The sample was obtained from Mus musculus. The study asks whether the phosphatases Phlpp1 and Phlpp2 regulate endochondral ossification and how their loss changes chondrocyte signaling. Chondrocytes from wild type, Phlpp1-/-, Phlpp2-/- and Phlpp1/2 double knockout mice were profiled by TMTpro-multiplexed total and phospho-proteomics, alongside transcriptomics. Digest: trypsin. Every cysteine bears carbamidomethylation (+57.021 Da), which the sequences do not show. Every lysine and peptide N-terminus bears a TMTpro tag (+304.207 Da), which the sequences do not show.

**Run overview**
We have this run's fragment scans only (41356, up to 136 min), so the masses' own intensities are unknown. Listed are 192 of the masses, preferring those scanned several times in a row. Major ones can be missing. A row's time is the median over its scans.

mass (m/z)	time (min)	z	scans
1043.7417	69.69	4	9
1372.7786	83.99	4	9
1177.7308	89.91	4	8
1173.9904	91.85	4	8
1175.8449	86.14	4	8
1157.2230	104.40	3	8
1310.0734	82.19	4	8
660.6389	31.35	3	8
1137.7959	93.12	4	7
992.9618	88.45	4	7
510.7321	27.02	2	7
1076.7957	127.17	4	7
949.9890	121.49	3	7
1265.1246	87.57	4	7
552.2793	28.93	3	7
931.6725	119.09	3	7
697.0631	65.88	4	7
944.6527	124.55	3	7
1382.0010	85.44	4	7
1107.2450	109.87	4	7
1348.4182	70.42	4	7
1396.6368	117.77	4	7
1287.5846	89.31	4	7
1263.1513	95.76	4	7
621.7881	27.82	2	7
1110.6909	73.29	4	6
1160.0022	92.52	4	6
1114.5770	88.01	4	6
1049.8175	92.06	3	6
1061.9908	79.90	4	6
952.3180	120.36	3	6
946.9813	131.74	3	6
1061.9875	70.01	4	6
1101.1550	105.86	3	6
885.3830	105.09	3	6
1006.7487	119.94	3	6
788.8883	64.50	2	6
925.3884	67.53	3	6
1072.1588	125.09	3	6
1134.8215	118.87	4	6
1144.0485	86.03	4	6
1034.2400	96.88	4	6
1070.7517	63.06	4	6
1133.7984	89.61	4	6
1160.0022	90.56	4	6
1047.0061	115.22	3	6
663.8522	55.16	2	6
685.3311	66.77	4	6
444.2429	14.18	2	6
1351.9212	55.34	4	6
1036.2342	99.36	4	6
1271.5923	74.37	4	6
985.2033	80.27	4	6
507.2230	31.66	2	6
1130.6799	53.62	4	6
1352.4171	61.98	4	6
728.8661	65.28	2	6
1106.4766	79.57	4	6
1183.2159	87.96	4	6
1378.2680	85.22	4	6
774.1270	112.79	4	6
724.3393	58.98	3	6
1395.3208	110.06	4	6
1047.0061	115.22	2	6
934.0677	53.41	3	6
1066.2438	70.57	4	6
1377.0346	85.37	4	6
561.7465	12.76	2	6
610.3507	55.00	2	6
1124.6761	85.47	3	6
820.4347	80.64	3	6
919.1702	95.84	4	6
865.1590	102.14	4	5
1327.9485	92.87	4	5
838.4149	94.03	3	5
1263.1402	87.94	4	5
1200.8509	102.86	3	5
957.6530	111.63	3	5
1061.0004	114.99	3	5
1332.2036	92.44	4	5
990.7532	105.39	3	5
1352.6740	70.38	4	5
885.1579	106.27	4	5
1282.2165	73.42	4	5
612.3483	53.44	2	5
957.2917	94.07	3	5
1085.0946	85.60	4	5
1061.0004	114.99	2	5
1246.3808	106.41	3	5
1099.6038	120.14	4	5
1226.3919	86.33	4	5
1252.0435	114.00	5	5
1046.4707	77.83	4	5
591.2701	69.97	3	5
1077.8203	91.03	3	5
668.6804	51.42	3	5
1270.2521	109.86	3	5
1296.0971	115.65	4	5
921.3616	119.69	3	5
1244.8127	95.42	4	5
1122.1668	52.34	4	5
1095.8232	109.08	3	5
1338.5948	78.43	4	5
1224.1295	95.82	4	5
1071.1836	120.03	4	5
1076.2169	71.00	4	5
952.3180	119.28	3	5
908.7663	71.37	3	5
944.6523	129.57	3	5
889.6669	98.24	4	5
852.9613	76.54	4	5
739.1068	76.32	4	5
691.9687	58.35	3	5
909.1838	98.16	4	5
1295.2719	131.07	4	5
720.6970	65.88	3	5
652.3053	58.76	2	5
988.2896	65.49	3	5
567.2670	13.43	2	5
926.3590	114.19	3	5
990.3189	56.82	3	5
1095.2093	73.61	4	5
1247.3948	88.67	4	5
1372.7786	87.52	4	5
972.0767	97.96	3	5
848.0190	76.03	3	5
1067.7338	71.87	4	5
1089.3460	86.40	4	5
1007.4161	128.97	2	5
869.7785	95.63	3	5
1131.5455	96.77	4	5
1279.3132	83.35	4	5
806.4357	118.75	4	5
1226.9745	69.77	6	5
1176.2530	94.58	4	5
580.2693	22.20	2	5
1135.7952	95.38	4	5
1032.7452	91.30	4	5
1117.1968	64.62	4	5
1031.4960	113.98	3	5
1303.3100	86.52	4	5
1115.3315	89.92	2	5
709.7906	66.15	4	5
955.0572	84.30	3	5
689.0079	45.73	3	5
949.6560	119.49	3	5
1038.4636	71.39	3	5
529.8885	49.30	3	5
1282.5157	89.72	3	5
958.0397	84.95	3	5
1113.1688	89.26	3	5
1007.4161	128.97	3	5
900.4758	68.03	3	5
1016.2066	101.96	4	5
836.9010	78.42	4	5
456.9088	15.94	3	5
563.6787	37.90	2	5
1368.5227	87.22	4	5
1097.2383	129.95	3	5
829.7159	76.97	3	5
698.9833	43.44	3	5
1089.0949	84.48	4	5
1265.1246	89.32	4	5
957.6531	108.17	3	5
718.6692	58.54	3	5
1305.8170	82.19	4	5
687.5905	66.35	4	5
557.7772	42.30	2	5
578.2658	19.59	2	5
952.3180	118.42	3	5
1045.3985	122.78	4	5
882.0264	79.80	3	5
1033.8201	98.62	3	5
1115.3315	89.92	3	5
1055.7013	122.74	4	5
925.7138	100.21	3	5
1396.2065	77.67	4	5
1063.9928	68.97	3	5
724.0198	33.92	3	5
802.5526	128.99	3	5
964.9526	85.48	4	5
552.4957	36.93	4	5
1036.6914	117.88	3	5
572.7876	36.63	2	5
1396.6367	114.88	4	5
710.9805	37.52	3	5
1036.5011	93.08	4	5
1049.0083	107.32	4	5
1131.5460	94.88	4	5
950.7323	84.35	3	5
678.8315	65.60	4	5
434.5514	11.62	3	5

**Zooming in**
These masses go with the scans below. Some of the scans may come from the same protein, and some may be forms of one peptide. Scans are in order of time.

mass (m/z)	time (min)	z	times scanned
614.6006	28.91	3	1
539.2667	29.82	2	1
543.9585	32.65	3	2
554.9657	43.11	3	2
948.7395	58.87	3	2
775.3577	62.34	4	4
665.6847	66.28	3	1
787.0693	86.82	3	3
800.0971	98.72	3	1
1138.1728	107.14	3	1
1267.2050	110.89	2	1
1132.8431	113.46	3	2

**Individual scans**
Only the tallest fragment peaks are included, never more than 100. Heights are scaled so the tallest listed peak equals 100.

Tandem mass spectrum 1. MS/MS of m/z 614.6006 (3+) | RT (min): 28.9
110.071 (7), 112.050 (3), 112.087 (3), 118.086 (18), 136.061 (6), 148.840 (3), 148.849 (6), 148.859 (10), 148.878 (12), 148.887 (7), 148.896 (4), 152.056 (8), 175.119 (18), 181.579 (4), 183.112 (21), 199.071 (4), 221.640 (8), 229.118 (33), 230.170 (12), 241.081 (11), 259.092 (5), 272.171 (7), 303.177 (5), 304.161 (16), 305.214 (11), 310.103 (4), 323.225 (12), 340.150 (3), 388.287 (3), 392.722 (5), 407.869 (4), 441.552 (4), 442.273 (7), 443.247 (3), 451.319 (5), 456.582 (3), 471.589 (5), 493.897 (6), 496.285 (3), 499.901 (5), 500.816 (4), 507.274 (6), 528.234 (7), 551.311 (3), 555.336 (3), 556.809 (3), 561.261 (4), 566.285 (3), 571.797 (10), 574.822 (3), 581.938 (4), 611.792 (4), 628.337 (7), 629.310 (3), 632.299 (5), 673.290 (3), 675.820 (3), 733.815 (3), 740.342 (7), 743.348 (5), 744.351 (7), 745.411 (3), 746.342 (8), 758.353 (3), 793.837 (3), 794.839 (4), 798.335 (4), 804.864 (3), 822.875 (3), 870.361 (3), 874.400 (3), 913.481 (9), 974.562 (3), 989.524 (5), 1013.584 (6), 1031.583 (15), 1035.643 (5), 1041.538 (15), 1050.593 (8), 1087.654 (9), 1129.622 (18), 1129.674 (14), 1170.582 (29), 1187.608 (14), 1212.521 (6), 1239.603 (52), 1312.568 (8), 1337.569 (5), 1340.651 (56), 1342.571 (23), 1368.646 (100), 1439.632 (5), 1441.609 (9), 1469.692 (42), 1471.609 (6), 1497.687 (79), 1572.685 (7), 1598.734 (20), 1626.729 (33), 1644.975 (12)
Best hit: HADREQES[+79.9663]EEEV
Confidence: firm
Protein: Transmembrane protein 45A (Tmem45a, Q60774)
Peak annotations: 110.071 immonium H | 112.087 immonium R-NH3 | 118.086 y1 | 221.640 b1^2 | 229.118 y2-H2O | 305.214 intact tag | 392.722 b4^2 | 442.273 b1 | 581.938 prec-H3PO4^3 | 628.337 b3 | 733.815 b9^2 | 798.335 b10^2 | 913.481 b5 | 1041.538 b6 | 1170.582 b7 | 1239.603 b8-H3PO4 | 1337.569 b8 | 1368.646 b9-H3PO4 | 1497.687 b10-H3PO4 | 1626.729 b11-H3PO4

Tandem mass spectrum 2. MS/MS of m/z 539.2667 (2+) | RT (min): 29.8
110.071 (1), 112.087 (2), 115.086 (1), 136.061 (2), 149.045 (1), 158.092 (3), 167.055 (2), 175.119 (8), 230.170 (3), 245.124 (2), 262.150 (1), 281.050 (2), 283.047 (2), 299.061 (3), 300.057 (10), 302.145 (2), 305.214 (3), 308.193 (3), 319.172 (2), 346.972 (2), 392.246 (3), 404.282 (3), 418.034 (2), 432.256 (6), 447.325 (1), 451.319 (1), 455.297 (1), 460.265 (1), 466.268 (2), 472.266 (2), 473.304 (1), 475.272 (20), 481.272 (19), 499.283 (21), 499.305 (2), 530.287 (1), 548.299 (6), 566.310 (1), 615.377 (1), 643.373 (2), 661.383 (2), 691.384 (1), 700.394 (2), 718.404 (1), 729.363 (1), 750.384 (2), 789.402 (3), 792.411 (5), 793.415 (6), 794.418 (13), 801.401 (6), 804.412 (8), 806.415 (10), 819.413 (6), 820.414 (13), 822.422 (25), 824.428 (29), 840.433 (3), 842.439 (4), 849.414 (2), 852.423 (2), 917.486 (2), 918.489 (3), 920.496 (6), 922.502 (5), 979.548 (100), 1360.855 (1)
Best hit: SSS[+79.9663]LGSR
Confidence: tentative
Other candidates: SS[+79.9663]SLGSR (speculative)
Protein: Serine/threonine-protein kinase MRCK beta (Cdc42bpb, Q7TT50)
Peak annotations (top candidate): 112.087 immonium R-NH3 | 158.092 y1-NH3 | 175.119 y1 | 245.124 y2-NH3 | 262.150 y2 | 302.145 y3-NH3 | 305.214 intact tag | 319.172 y3 | 392.246 b1 | 432.256 y4 | 548.299 b3-H3PO4 | 661.383 b4-H3PO4 | 718.404 b5-H3PO4

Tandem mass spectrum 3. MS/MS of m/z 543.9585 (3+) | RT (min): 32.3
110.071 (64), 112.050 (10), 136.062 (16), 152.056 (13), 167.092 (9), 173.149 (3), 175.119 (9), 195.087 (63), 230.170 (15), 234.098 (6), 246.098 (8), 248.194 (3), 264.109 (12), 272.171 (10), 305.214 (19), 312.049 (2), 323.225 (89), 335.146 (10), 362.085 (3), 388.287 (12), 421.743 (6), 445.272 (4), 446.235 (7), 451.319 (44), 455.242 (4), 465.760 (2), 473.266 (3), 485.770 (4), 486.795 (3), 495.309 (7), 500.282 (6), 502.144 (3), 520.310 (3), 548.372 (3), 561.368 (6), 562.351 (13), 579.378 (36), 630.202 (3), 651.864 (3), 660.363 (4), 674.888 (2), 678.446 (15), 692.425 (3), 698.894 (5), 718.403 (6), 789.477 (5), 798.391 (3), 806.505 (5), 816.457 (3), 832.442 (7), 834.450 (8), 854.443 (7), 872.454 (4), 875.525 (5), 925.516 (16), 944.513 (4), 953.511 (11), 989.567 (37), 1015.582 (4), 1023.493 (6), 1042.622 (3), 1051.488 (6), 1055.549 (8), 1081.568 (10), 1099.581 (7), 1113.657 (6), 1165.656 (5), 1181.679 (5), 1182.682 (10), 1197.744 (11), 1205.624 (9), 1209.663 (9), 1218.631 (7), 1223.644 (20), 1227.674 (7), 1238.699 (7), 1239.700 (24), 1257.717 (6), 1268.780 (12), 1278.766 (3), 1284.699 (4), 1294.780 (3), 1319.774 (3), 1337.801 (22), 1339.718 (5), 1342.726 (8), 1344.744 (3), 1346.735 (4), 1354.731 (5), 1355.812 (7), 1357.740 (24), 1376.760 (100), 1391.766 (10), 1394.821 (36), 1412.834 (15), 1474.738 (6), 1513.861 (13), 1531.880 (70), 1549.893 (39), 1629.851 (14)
Best hit: HGS[+79.9663]ASQVQK
Confidence: tentative
Other candidates: HGSAS[+79.9663]QVQK (tentative)
Protein: Neurofibromin (Nf1, Q04690)
Peak annotations (top candidate): 110.071 immonium H | 305.214 intact tag | 451.319 y1 | 561.368 y2-H2O | 562.351 y2-NH3 | 579.378 y2 | 678.446 y3 | 789.477 y4-NH3 | 806.505 y4 | 854.443 b6-H3PO4 | 875.525 y5-H2O | 953.511 b7-H3PO4 | 1023.493 a7 | 1051.488 b7 | 1081.568 b8-H3PO4 | 1629.851 prec

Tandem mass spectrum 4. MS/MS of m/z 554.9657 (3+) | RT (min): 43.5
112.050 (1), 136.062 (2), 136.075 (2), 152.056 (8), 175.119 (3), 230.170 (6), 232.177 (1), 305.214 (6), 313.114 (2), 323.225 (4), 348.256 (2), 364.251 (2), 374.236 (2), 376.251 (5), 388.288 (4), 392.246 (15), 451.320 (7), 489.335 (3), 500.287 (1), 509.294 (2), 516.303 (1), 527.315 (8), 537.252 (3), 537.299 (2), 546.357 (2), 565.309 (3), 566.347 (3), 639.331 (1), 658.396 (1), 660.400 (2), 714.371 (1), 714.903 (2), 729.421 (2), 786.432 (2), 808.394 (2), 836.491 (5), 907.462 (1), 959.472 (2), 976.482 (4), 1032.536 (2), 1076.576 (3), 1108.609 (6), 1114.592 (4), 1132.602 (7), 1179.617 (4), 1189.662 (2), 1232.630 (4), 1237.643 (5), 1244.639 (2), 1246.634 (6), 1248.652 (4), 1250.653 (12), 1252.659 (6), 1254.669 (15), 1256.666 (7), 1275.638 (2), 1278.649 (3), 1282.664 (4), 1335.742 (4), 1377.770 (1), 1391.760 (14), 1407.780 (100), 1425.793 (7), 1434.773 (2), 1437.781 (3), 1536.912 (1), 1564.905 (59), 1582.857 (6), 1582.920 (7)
Best hit: ALGNS[+79.9663]NRDK
Confidence: good
Protein: Serine/threonine-protein kinase MRCK beta (Cdc42bpb, Q7TT50)
Peak annotations: 305.214 intact tag | 348.256 a1 | 376.251 b1 | 451.320 y1 | 489.335 b2 | 500.287 b7-H3PO4^2 | 546.357 b3 | 566.347 y2 | 660.400 b4 | 729.421 b5-H3PO4 | 836.491 y4 | 1076.576 y7-H3PO4 | 1114.592 b8-H3PO4 | 1189.662 y8-H3PO4

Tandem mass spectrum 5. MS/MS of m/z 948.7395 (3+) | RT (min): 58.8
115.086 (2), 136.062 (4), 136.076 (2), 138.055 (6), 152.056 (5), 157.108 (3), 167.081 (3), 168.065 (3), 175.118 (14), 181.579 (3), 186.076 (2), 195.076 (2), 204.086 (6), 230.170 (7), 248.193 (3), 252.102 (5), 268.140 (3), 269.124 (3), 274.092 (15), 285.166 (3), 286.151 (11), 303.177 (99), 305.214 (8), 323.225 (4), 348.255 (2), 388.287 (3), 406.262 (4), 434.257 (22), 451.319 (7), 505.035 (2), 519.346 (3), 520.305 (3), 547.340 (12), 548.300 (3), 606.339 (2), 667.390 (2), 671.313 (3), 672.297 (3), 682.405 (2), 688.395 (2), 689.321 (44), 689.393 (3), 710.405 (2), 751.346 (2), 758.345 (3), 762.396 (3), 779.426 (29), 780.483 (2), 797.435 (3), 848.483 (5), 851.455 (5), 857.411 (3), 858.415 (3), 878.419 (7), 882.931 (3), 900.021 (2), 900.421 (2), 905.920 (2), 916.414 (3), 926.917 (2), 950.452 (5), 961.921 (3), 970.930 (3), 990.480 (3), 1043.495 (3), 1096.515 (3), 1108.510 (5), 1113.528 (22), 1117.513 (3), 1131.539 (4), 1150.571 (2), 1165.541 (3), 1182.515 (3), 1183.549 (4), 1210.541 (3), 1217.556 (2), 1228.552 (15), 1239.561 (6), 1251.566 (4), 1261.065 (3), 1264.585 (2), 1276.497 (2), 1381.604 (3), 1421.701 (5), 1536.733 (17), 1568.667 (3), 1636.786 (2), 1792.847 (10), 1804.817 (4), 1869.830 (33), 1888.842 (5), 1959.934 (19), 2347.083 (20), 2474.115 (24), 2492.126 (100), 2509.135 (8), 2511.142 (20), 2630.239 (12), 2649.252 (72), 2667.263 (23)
Best hit: ELYS[+79.9663]PSGERDDAGQVS[+79.9663]PSSDQR
Confidence: fair
Other candidates: ELYSPS[+79.9663]GERDDAGQVS[+79.9663]PSSDQR (speculative)
Protein: Synemin (Synm, Q70IV5)
Peak annotations (top candidate): 136.076 immonium Y | 157.108 y1-H2O | 175.118 y1 | 285.166 y2-H2O | 286.151 y2-NH3 | 303.177 y2 | 305.214 intact tag | 406.262 a1 | 434.257 b1 | 519.346 a2 | 547.340 b2 | 671.313 y6-H2O | 672.297 y6-NH3 | 682.405 a3 | 689.321 y6 | 710.405 b3 | 758.345 y7-H3PO4 | 779.426 b4-H3PO4 | 857.411 y8-H3PO4 | 858.415 y8-H3PO4 isotope | 1113.528 y11-H3PO4 | 1228.552 y12-H3PO4 | 1869.830 y18-H3PO4

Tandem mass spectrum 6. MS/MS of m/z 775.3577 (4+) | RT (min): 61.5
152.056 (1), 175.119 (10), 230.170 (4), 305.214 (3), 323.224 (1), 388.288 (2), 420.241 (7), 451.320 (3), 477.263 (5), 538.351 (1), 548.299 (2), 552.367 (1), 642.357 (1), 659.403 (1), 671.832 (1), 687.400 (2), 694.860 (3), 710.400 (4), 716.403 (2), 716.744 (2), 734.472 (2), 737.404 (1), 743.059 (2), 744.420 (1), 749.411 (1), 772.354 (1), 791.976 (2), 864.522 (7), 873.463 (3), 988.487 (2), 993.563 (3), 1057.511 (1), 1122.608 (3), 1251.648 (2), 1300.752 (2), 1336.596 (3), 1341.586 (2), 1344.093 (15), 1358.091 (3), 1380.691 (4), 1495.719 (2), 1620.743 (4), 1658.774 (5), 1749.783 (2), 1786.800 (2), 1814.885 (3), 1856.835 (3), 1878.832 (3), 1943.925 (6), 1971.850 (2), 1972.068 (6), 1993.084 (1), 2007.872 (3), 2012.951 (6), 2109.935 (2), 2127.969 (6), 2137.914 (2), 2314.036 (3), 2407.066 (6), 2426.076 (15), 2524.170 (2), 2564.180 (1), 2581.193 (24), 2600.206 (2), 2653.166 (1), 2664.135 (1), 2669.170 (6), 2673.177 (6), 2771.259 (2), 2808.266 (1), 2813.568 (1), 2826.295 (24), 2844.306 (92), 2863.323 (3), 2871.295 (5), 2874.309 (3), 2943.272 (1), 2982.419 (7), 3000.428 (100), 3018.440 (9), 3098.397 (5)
Best hit: DGPLGEDS[+79.9663]ERYDEEEEAAKDR
Confidence: firm
Protein: Glycogen [starch] synthase, muscle (Gys1, Q9Z1E4)
Peak annotations: 175.119 y1 | 305.214 intact tag | 420.241 b1 | 477.263 b2 | 659.403 a4 | 671.832 b10-H3PO4^2 | 687.400 b4 | 744.420 b5 | 864.522 y5 | 873.463 b6 | 988.487 b7 | 993.563 y6 | 1057.511 b8-H3PO4 | 1122.608 y7 | 1251.648 y8 | 1380.691 y9 | 1495.719 y10 | 1620.743 b12-H3PO4 | 1658.774 y11 | 1749.783 b13-H3PO4 | 1814.885 y12 | 1878.832 b14-H3PO4 | 1943.925 y13 | 2007.872 b15-H3PO4 | 2012.951 y14-H3PO4 | 2127.969 y15-H3PO4 | 2314.036 y17-H3PO4 | 2524.170 y19-H3PO4 | 2581.193 y20-H3PO4 | 2826.295 b20-H3PO4 | 3098.397 prec

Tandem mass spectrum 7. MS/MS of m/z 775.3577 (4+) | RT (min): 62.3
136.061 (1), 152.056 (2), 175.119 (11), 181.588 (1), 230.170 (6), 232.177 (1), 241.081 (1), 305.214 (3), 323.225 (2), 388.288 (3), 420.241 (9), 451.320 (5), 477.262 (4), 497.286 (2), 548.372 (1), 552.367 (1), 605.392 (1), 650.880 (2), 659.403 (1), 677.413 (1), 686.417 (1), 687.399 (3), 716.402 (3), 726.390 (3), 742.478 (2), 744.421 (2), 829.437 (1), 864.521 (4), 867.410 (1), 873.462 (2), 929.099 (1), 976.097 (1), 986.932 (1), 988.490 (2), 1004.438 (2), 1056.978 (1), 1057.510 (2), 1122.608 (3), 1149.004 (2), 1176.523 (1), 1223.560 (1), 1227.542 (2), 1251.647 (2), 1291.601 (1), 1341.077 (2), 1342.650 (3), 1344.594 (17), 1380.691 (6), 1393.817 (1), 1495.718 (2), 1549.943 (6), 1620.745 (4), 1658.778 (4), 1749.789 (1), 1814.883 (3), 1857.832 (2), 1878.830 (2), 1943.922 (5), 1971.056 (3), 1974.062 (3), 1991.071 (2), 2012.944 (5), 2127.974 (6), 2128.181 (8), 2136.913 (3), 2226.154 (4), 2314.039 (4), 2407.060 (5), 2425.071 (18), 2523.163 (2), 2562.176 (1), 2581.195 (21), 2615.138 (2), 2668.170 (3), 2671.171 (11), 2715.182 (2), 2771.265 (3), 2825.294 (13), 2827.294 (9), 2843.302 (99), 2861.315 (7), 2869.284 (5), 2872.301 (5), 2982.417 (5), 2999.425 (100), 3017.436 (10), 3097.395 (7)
Same precursor as scan 6. The peaks in common include that scan's y5, y7, y8, y9, y10, y11, y12 and y13.
Best hit: DGPLGEDS[+79.9663]ERYDEEEEAAKDR
Confidence: firm
Protein: Glycogen [starch] synthase, muscle (Gys1, Q9Z1E4)
Peak annotations: 175.119 y1 | 305.214 intact tag | 420.241 b1 | 477.262 b2 | 497.286 y6^2 | 659.403 a4 | 687.399 b4 | 744.421 b5 | 864.521 y5 | 873.462 b6 | 988.490 b7 | 1004.438 b15-H3PO4^2 | 1057.510 b8-H3PO4 | 1122.608 y7 | 1251.647 y8 | 1342.650 b10-H3PO4 | 1380.691 y9 | 1495.718 y10 | 1620.745 b12-H3PO4 | 1658.778 y11 | 1749.789 b13-H3PO4 | 1814.883 y12 | 1878.830 b14-H3PO4 | 1943.922 y13 | 2012.944 y14-H3PO4 | 2127.974 y15-H3PO4 | 2136.913 b16-H3PO4 | 2314.039 y17-H3PO4 | 2581.195 y20-H3PO4

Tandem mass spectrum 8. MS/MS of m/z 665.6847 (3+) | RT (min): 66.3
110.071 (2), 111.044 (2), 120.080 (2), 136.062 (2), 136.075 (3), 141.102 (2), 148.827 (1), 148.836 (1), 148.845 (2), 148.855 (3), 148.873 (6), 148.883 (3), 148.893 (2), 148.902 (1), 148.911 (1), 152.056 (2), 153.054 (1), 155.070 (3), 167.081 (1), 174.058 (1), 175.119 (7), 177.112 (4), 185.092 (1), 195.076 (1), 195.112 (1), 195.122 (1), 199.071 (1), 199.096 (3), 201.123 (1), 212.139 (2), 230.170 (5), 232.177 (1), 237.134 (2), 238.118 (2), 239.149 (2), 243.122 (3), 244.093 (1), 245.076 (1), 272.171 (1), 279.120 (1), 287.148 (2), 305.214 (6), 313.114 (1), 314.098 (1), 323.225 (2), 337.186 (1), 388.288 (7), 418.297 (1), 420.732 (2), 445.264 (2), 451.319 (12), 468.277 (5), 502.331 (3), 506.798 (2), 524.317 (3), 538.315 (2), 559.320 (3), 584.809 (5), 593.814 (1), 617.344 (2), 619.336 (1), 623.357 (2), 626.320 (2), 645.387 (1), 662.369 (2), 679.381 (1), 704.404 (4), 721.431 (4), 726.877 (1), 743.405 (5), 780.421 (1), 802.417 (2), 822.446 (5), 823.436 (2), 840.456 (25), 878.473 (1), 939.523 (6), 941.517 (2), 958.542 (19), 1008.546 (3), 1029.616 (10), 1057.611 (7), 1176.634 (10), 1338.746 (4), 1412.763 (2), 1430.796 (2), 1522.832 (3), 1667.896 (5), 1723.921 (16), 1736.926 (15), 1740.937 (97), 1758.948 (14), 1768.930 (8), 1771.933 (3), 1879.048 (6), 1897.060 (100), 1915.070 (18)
Best hit: YPRPAS[+79.9663]VPPSPSLSR
Confidence: firm
Protein: Glycogen [starch] synthase, muscle (Gys1, Q9Z1E4)
Peak annotations: 136.075 immonium Y | 175.119 y1 | 305.214 intact tag | 420.732 y8^2 | 445.264 b5^2 | 468.277 b1 | 559.320 y5 | 704.404 b3-NH3 | 721.431 b3 | 743.405 y7 | 822.446 y8-H2O | 823.436 y8-NH3 | 840.456 y8 | 939.523 y9 | 958.542 b6-H3PO4 | 1008.546 y10-H3PO4 | 1057.611 b7-H3PO4 | 1176.634 y12-H3PO4 | 1338.746 b10-H3PO4 | 1522.832 b12-H3PO4

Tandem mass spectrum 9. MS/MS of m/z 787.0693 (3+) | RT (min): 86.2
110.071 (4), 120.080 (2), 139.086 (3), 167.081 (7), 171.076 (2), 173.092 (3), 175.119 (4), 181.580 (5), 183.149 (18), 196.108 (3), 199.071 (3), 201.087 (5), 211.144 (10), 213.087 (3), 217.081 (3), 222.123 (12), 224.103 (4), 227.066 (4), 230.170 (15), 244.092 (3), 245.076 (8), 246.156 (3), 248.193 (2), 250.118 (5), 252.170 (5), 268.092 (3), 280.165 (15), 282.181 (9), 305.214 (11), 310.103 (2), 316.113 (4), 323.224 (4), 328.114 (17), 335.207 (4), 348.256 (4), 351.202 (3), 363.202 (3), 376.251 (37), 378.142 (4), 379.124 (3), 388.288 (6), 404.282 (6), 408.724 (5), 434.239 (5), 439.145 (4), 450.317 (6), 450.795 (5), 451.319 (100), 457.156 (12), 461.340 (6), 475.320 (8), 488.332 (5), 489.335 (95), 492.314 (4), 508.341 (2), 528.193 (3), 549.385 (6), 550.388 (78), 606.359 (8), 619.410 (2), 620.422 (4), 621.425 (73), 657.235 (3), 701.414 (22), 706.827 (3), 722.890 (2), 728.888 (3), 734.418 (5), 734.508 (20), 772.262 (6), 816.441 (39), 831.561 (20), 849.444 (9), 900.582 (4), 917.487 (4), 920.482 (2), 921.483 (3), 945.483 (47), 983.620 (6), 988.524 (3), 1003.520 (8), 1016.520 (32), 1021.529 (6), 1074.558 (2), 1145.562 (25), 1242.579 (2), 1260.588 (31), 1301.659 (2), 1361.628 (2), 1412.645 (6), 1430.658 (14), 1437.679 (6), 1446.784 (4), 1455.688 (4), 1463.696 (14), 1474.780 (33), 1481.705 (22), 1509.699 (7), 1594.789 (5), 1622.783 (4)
Best hit: ALPDDEAEDTS[+79.9663]PLAVK
Confidence: firm
Protein: U3 small nucleolar ribonucleoprotein protein MPP10 (Mphosph10, Q810V0)
Peak annotations: 173.092 internal EA-CO | 183.149 internal LP-CO | 199.071 internal DT-H2O | 201.087 internal EA | 211.144 internal LP | 213.087 internal PD | 217.081 internal DT | 227.066 internal DE-H2O | 245.076 internal DE | 282.181 internal PLA | 305.214 intact tag | 316.113 internal DEA | 328.114 internal PDD | 348.256 a1 | 376.251 b1 | 378.142 internal S[+79.9663]PL | 450.795 y6-H3PO4^2 | 451.319 y1 | 457.156 internal PDDE | 461.340 a2 | 489.335 b2 | 528.193 internal PDDEA | 550.388 y2 | 621.425 y3 | 657.235 internal PDDEAE | 701.414 b4 | 734.508 y4 | 816.441 b5 | 831.561 y5 | 900.582 y6-H3PO4 | 917.487 a6 | 945.483 b6 | 988.524 a7 | 1016.520 b7 | 1145.562 b8 | 1242.579 b9-H2O | 1260.588 b9 | 1361.628 b10 | 1430.658 b11-H3PO4

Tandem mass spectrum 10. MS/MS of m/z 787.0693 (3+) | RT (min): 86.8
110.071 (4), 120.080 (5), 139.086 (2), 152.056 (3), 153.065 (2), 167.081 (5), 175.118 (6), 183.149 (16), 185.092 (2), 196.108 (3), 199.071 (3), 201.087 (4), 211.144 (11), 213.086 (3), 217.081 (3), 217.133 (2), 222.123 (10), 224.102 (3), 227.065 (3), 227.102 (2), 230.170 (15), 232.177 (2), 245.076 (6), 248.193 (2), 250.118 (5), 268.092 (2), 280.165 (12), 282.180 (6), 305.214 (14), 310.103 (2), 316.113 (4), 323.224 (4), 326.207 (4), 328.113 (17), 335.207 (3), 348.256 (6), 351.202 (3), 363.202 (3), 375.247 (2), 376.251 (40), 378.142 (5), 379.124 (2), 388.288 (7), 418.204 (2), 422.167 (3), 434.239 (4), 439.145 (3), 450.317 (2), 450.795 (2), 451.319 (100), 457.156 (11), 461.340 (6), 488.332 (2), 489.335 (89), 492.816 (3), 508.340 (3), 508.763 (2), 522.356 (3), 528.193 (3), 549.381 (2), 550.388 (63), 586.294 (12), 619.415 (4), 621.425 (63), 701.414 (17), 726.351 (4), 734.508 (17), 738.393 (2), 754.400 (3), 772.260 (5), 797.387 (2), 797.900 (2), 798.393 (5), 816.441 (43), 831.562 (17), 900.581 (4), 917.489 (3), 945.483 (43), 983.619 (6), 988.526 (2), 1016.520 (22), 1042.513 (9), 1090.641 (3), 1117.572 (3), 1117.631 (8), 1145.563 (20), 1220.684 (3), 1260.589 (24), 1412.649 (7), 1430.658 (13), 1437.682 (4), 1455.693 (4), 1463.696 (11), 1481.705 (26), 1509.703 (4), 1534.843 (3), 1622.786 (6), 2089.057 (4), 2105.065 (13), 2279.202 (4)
Same precursor as scan 9. Shared peaks include that scan's b7, b8, b9, y1, y2, y3, y4 and y5.
Best hit: ALPDDEAEDTS[+79.9663]PLAVK
Confidence: firm
Protein: U3 small nucleolar ribonucleoprotein protein MPP10 (Mphosph10, Q810V0)
Peak annotations: 183.149 internal LP-CO | 185.092 internal PD-CO | 199.071 internal DT-H2O | 201.087 internal EA | 211.144 internal LP | 213.086 internal PD | 217.081 internal DT | 227.065 internal DE-H2O | 245.076 internal DE | 282.180 internal PLA | 305.214 intact tag | 316.113 internal DEA | 328.113 internal PDD | 348.256 a1 | 376.251 b1 | 378.142 internal S[+79.9663]PL | 450.795 y6-H3PO4^2 | 451.319 y1 | 457.156 internal PDDE | 461.340 a2 | 489.335 b2 | 528.193 internal PDDEA | 550.388 y2 | 621.425 y3 | 701.414 b4 | 734.508 y4 | 816.441 b5 | 831.562 y5 | 900.581 y6-H3PO4 | 917.489 a6 | 945.483 b6 | 988.526 a7 | 1016.520 b7 | 1117.572 a8 | 1145.563 b8 | 1260.589 b9 | 1430.658 b11-H3PO4

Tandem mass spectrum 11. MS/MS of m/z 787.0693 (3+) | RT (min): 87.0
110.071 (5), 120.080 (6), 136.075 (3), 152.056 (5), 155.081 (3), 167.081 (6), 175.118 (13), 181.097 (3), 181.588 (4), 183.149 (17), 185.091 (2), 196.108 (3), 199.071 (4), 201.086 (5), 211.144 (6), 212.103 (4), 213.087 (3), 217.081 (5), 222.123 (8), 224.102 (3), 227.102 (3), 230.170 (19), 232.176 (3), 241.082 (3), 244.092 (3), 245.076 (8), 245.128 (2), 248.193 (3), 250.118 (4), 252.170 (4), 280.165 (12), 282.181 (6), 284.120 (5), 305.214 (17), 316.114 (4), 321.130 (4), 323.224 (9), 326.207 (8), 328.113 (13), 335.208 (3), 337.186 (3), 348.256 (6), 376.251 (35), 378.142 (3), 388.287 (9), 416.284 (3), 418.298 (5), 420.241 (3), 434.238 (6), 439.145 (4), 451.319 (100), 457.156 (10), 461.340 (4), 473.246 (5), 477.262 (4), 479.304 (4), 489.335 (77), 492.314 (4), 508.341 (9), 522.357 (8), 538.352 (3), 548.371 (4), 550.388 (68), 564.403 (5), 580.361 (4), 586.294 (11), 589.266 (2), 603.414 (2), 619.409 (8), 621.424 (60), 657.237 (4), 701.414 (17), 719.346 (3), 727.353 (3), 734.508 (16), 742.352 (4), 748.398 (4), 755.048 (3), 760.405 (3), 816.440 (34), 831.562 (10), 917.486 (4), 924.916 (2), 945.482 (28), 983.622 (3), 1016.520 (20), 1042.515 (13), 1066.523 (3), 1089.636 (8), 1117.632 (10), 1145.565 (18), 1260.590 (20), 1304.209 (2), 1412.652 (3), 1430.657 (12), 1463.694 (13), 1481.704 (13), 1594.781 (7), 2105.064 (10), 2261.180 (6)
Same precursor as scan 9. The peaks in common include scan 9's b7, b8, b9, y1, y2, y3, y4 and y5.
Best hit: ALPDDEAEDTS[+79.9663]PLAVK
Confidence: good
Other candidates: ALPDDEAEDT[+79.9663]SPLAVK (speculative)
Protein: U3 small nucleolar ribonucleoprotein protein MPP10 (Mphosph10, Q810V0)
Peak annotations (top candidate): 183.149 internal LP-CO | 185.091 internal PD-CO | 199.071 internal DT-H2O | 201.086 internal EA | 211.144 internal LP | 213.087 internal PD | 217.081 internal DT | 245.076 internal DE | 282.181 internal PLA | 305.214 intact tag | 316.114 internal DEA | 328.113 internal PDD | 348.256 a1 | 376.251 b1 | 378.142 internal S[+79.9663]PL | 416.284 y5^2 | 451.319 y1 | 457.156 internal PDDE | 461.340 a2 | 489.335 b2 | 550.388 y2 | 603.414 y3-H2O | 621.424 y3 | 657.237 internal PDDEAE | 701.414 b4 | 734.508 y4 | 816.440 b5 | 831.562 y5 | 917.486 a6 | 945.482 b6 | 1016.520 b7 | 1145.565 b8 | 1260.590 b9 | 1430.657 b11-H3PO4

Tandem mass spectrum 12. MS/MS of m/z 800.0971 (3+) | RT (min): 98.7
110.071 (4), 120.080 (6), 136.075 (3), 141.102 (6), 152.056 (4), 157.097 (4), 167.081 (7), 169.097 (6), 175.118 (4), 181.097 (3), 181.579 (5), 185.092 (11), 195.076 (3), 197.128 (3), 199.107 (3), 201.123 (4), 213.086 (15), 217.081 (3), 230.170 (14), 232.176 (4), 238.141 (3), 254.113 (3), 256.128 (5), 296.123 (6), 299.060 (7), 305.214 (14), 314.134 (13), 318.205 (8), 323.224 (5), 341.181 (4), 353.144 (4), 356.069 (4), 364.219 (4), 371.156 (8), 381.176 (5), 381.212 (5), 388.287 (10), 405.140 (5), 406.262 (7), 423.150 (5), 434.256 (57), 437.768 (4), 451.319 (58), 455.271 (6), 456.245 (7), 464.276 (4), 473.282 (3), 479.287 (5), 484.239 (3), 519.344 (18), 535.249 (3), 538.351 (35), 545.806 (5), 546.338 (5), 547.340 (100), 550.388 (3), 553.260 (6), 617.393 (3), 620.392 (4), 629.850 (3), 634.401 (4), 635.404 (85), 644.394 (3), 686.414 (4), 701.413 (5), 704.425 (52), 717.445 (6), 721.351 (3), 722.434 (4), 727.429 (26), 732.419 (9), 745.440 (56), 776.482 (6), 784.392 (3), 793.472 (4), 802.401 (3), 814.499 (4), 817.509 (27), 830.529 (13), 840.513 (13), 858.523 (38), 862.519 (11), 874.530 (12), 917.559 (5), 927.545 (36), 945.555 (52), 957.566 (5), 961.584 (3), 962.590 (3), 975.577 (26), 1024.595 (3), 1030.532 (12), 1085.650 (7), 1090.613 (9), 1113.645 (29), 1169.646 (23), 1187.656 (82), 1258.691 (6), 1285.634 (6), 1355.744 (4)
Best hit: ELPTLSPAPDTGLS[+79.9663]PSK
Confidence: firm
Protein: Isoform 2 of Phosphatidylinositol 4-kinase beta (Pi4kb, Q8BKC8-2) (or a close relative)
Peak annotations: 141.102 internal PA-CO | 157.097 internal SP-CO | 167.081 internal SP-H2O | 169.097 internal PA | 181.097 internal PT-H2O | 185.092 internal SP | 199.107 internal PT | 201.123 internal LS | 213.086 internal PD | 217.081 internal DT | 256.128 internal SPA | 296.123 internal PDT-H2O | 305.214 intact tag | 314.134 internal PDT | 318.205 y3^2 | 371.156 internal PDTG | 381.176 internal PAPD | 406.262 a1 | 434.256 b1 | 437.768 y6-H3PO4^2 | 451.319 y1 | 484.239 internal PDTGL | 519.344 a2 | 538.351 y2 | 545.806 y8-H3PO4^2 | 547.340 b2 | 617.393 y3-H2O | 629.850 y10-H3PO4^2 | 635.404 y3 | 644.394 b3 | 704.425 y4-H3PO4 | 717.445 a4 | 727.429 b4-H2O | 745.440 b4 | 784.392 y4-H2O | 802.401 y4 | 817.509 y5-H3PO4 | 830.529 a5 | 840.513 b5-H2O | 858.523 b5 | 874.530 y6-H3PO4 | 917.559 a6 | 927.545 b6-H2O | 945.555 b6 | 975.577 y7-H3PO4 | 1024.595 b7-H2O | 1085.650 a8 | 1090.613 y8-H3PO4 | 1113.645 b8 | 1187.656 y9-H3PO4 | 1258.691 y10-H3PO4 | 1285.634 y9 | 1355.744 y11-H3PO4
Further peaks fit a co-eluting peptide: TITLEVEPSDTIENVK, charge 3, m/z 799.45; its peaks: 550.388 y2 | 620.392 b3 | 793.472 y4 | 862.519 b5 | 961.584 b6

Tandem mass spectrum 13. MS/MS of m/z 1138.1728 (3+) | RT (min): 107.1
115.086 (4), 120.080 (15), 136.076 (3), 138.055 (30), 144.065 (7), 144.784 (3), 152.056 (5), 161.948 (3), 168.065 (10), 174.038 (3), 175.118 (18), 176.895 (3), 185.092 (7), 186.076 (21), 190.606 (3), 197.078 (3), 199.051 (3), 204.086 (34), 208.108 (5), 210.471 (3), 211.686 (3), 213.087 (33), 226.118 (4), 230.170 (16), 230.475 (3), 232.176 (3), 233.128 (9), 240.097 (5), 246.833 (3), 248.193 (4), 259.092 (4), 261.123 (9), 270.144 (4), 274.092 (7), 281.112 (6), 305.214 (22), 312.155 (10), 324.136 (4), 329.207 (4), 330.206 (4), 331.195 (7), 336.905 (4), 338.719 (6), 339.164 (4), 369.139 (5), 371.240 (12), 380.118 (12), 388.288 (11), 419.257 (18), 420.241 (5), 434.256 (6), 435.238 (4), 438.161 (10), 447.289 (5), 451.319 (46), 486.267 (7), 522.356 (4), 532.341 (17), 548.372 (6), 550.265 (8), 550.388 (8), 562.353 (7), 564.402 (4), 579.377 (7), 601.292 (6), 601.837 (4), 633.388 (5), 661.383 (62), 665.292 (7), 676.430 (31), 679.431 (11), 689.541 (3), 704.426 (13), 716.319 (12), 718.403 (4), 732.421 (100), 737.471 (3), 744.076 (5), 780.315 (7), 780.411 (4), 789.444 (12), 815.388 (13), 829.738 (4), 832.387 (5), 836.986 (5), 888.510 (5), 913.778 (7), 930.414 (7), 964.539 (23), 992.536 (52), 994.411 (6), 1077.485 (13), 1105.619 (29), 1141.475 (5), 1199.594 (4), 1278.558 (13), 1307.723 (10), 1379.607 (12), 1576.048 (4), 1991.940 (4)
Best hit: NLEAPYIPDVSS[+79.9663]PSDTSNFDVDDDM[+15.9949]LR
Confidence: speculative
Other candidates: NLEAPYIPDVS[+79.9663]SPSDTSNFDVDDDM[+15.9949]LR (speculative); NLEAPYIPDVSSPSDTS[+79.9663]NFDVDDDM[+15.9949]LR (speculative); NLEAPYIPDVSSPSDT[+79.9663]SNFDVDDDM[+15.9949]LR (speculative)
Protein: Serine/threonine-protein kinase MRCK beta (Cdc42bpb, Q7TT50)
Peak annotations (top candidate): 120.080 immonium F | 136.076 immonium Y | 175.118 y1 | 305.214 intact tag | 312.155 internal PDV | 371.240 y3-CH4SO | 419.257 b1 | 435.238 y3 | 486.267 y4-CH4SO | 532.341 b2 | 550.265 y4 | 601.292 y5-CH4SO | 633.388 a3 | 661.383 b3 | 665.292 y5 | 704.426 a4 | 716.319 y6-CH4SO | 732.421 b4 | 780.315 y6 | 815.388 y7-CH4SO | 930.414 y8-CH4SO | 964.539 a6 | 992.536 b6 | 994.411 y8 | 1077.485 y9-CH4SO | 1105.619 b7 | 1141.475 y9 | 1278.558 y11-CH4SO | 1379.607 y12-CH4SO

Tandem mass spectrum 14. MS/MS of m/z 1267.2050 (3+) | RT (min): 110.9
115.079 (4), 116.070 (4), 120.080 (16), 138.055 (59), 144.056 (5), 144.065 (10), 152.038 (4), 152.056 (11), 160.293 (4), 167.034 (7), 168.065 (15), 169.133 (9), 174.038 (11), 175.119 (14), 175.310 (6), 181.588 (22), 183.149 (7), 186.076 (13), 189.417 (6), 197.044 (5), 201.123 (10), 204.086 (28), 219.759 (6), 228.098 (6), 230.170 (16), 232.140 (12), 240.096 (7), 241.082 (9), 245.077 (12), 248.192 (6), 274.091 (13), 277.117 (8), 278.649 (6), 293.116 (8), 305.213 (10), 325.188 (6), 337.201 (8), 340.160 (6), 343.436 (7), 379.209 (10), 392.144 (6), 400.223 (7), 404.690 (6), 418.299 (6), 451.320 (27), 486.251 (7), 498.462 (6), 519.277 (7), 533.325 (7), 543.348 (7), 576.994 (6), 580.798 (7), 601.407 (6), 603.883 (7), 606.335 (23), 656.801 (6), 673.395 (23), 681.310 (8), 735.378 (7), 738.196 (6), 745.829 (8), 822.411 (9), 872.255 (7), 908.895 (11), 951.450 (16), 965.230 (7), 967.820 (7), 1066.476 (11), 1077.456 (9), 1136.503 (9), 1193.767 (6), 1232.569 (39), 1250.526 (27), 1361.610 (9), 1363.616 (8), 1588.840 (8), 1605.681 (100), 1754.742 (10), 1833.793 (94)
Best hit: RPDGEEEDEEDIDLFEDIDS[+79.9663]DESEGGLFGR isolated at M+1
Confidence: firm
Protein: U3 small nucleolar ribonucleoprotein protein MPP10 (Mphosph10, Q810V0)
Peak annotations: 120.080 immonium F | 175.119 y1 | 232.140 y2 | 245.077 internal ED | 277.117 internal FE | 305.213 intact tag | 337.201 b3^2 | 379.209 y3 | 392.144 internal FED | 606.335 y6 | 673.395 b3 | 681.310 b9^2 | 735.378 y7 | 745.829 b10^2 | 822.411 y8 | 908.895 b13-NH3^2 | 951.450 y9 | 1066.476 y10 | 1232.569 b8 | 1250.526 y12-H3PO4 | 1361.610 b9 | 1363.616 y13-H3PO4 | 1605.681 b11 | 1754.742 y16-H3PO4 | 1833.793 b13

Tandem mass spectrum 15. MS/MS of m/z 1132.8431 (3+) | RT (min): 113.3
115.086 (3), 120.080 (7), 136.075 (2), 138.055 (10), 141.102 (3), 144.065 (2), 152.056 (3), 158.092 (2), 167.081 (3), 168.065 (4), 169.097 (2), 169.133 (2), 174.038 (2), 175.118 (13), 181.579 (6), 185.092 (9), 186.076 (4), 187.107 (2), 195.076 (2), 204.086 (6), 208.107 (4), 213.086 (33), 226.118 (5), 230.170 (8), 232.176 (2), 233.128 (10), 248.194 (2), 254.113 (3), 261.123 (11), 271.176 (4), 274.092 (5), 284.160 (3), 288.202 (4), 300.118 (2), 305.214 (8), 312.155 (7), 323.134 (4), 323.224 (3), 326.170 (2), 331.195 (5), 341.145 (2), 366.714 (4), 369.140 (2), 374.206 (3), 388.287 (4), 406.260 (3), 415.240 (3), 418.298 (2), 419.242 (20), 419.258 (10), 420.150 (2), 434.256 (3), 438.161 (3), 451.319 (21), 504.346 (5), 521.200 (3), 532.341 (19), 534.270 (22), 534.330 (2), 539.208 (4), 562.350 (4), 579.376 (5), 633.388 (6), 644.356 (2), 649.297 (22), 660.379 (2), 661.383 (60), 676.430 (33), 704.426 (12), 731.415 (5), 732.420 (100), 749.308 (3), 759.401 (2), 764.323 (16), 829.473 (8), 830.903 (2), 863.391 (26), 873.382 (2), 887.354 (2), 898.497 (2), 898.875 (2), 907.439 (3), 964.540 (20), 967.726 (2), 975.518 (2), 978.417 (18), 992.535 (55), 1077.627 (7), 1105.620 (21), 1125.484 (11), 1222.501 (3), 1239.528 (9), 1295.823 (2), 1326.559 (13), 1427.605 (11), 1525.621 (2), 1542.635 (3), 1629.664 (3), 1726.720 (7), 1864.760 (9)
Best hit: NLEAPYIPDVSS[+79.9663]PSDTSNFDVDDDMLR
Confidence: fair
Other candidates: NLEAPYIPDVS[+79.9663]SPSDTSNFDVDDDMLR (speculative)
Protein: Serine/threonine-protein kinase MRCK beta (Cdc42bpb, Q7TT50)
Peak annotations (top candidate): 120.080 immonium F | 136.075 immonium Y | 141.102 internal AP-CO | 158.092 y1-NH3 | 167.081 internal PS-H2O | 169.097 internal AP | 175.118 y1 | 185.092 internal PS | 187.107 internal VS | 213.086 internal PD | 233.128 internal PY-CO | 261.123 internal PY | 271.176 y2-NH3 | 288.202 y2 | 300.118 internal PSD | 305.214 intact tag | 312.155 internal PDV | 326.170 internal IPD | 374.206 internal PYI | 419.242 y3 | 419.258 b1 | 504.346 a2 | 532.341 b2 | 534.270 y4 | 633.388 a3 | 644.356 b3-NH3 | 649.297 y5 | 661.383 b3 | 704.426 a4 | 732.420 b4 | 764.323 y6 | 829.473 b5 | 863.391 y7 | 964.540 a6 | 978.417 y8 | 992.535 b6 | 1077.627 a7 | 1105.620 b7 | 1125.484 y9 | 1222.501 y10-NH3 | 1239.528 y10 | 1326.559 y11 | 1427.605 y12 | 1525.621 y13-NH3 | 1542.635 y13 | 1629.664 y14 | 1726.720 y15

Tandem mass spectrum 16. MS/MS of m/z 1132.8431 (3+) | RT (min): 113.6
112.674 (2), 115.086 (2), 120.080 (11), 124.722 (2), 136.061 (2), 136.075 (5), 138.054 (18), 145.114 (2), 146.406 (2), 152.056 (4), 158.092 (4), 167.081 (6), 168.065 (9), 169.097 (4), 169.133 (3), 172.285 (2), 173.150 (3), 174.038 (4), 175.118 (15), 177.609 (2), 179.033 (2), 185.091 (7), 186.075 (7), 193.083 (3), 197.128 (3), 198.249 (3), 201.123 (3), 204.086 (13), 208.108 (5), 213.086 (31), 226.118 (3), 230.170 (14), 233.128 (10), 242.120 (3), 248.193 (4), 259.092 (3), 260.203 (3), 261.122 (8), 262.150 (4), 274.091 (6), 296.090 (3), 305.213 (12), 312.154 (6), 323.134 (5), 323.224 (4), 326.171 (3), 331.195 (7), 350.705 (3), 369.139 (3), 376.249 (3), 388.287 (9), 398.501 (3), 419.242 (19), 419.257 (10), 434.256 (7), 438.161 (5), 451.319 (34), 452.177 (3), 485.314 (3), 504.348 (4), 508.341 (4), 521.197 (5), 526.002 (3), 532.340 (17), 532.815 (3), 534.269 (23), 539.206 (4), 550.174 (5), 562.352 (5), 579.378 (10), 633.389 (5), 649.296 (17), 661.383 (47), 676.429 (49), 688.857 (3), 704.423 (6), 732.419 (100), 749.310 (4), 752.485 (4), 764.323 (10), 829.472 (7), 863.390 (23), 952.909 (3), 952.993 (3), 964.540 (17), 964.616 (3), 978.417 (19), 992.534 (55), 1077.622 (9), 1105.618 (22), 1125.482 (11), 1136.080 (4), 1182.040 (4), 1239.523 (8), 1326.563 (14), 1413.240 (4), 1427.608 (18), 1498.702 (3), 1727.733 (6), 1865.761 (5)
Best hit: NLEAPYIPDVSS[+79.9663]PSDTSNFDVDDDMLR
Confidence: tentative
Other candidates: NLEAPYIPDVS[+79.9663]SPSDTSNFDVDDDMLR (speculative); NLEAPYIPDVSSPS[+79.9663]DTSNFDVDDDMLR (speculative)
Protein: Serine/threonine-protein kinase MRCK beta (Cdc42bpb, Q7TT50)
Peak annotations (top candidate): 120.080 immonium F | 136.075 immonium Y | 158.092 y1-NH3 | 167.081 internal PS-H2O | 169.097 internal AP | 175.118 y1 | 185.091 internal PS | 213.086 internal PD | 233.128 internal PY-CO | 261.122 internal PY | 305.213 intact tag | 312.154 internal PDV | 326.171 internal IPD | 419.242 y3 | 419.257 b1 | 504.348 a2 | 532.340 b2 | 534.269 y4 | 633.389 a3 | 649.296 y5 | 661.383 b3 | 704.423 a4 | 732.419 b4 | 764.323 y6 | 829.472 b5 | 863.390 y7 | 964.540 a6 | 978.417 y8 | 992.534 b6 | 1077.622 a7 | 1105.618 b7 | 1125.482 y9 | 1239.523 y10 | 1326.563 y11 | 1427.608 y12

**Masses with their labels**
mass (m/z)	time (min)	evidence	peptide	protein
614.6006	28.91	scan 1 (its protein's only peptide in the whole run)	HADREQES[+79.9663]EEEV	Tmem45a (rests on one peptide)
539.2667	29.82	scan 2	SSS[+79.9663]LGSR (site uncertain)	Cdc42bpb
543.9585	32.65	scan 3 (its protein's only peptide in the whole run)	HGS[+79.9663]ASQVQK (site uncertain)	Nf1 (rests on one peptide)
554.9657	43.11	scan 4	ALGNS[+79.9663]NRDK	Cdc42bpb
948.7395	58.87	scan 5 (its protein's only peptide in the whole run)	ELYS[+79.9663]PSGERDDAGQVS[+79.9663]PSSDQR (site uncertain)	Synm (rests on one peptide)
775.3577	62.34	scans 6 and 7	DGPLGEDS[+79.9663]ERYDEEEEAAKDR	Gys1
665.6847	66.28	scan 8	YPRPAS[+79.9663]VPPSPSLSR	Gys1
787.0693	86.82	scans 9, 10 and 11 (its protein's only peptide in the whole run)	ALPDDEAEDTS[+79.9663]PLAVK	Mphosph10 (rests on one peptide)
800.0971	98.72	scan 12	ELPTLSPAPDTGLS[+79.9663]PSK	Pi4kb (or a close relative)
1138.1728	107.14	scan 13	NLEAPYIPDVSS[+79.9663]PSDTSNFDVDDDM[+15.9949]LR (site uncertain)	Cdc42bpb
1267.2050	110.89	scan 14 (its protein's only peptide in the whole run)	RPDGEEEDEEDIDLFEDIDS[+79.9663]DESEGGLFGR isolated at M+1	Mphosph10 (rests on one peptide)
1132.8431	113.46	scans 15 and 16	NLEAPYIPDVSS[+79.9663]PSDTSNFDVDDDMLR (site uncertain)	Cdc42bpb

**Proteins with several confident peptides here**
- Scans 2, 4, 13, 15 and 16: 3 peptides of Serine/threonine-protein kinase MRCK beta (Cdc42bpb, Q7TT50). These scans cover residues 352-378, 477-485 and 851-857 of its 1713 residues.
- Scans 6, 7 and 8: 2 peptides of Glycogen [starch] synthase, muscle (Gys1, Q9Z1E4). These scans cover residues 636-650 and 665-685 of its 738 residues.
- Scans 9, 10, 11 and 14: 2 peptides of U3 small nucleolar ribonucleoprotein protein MPP10 (Mphosph10, Q810V0). These scans cover residues 225-254 and 336-351 of its 681 residues.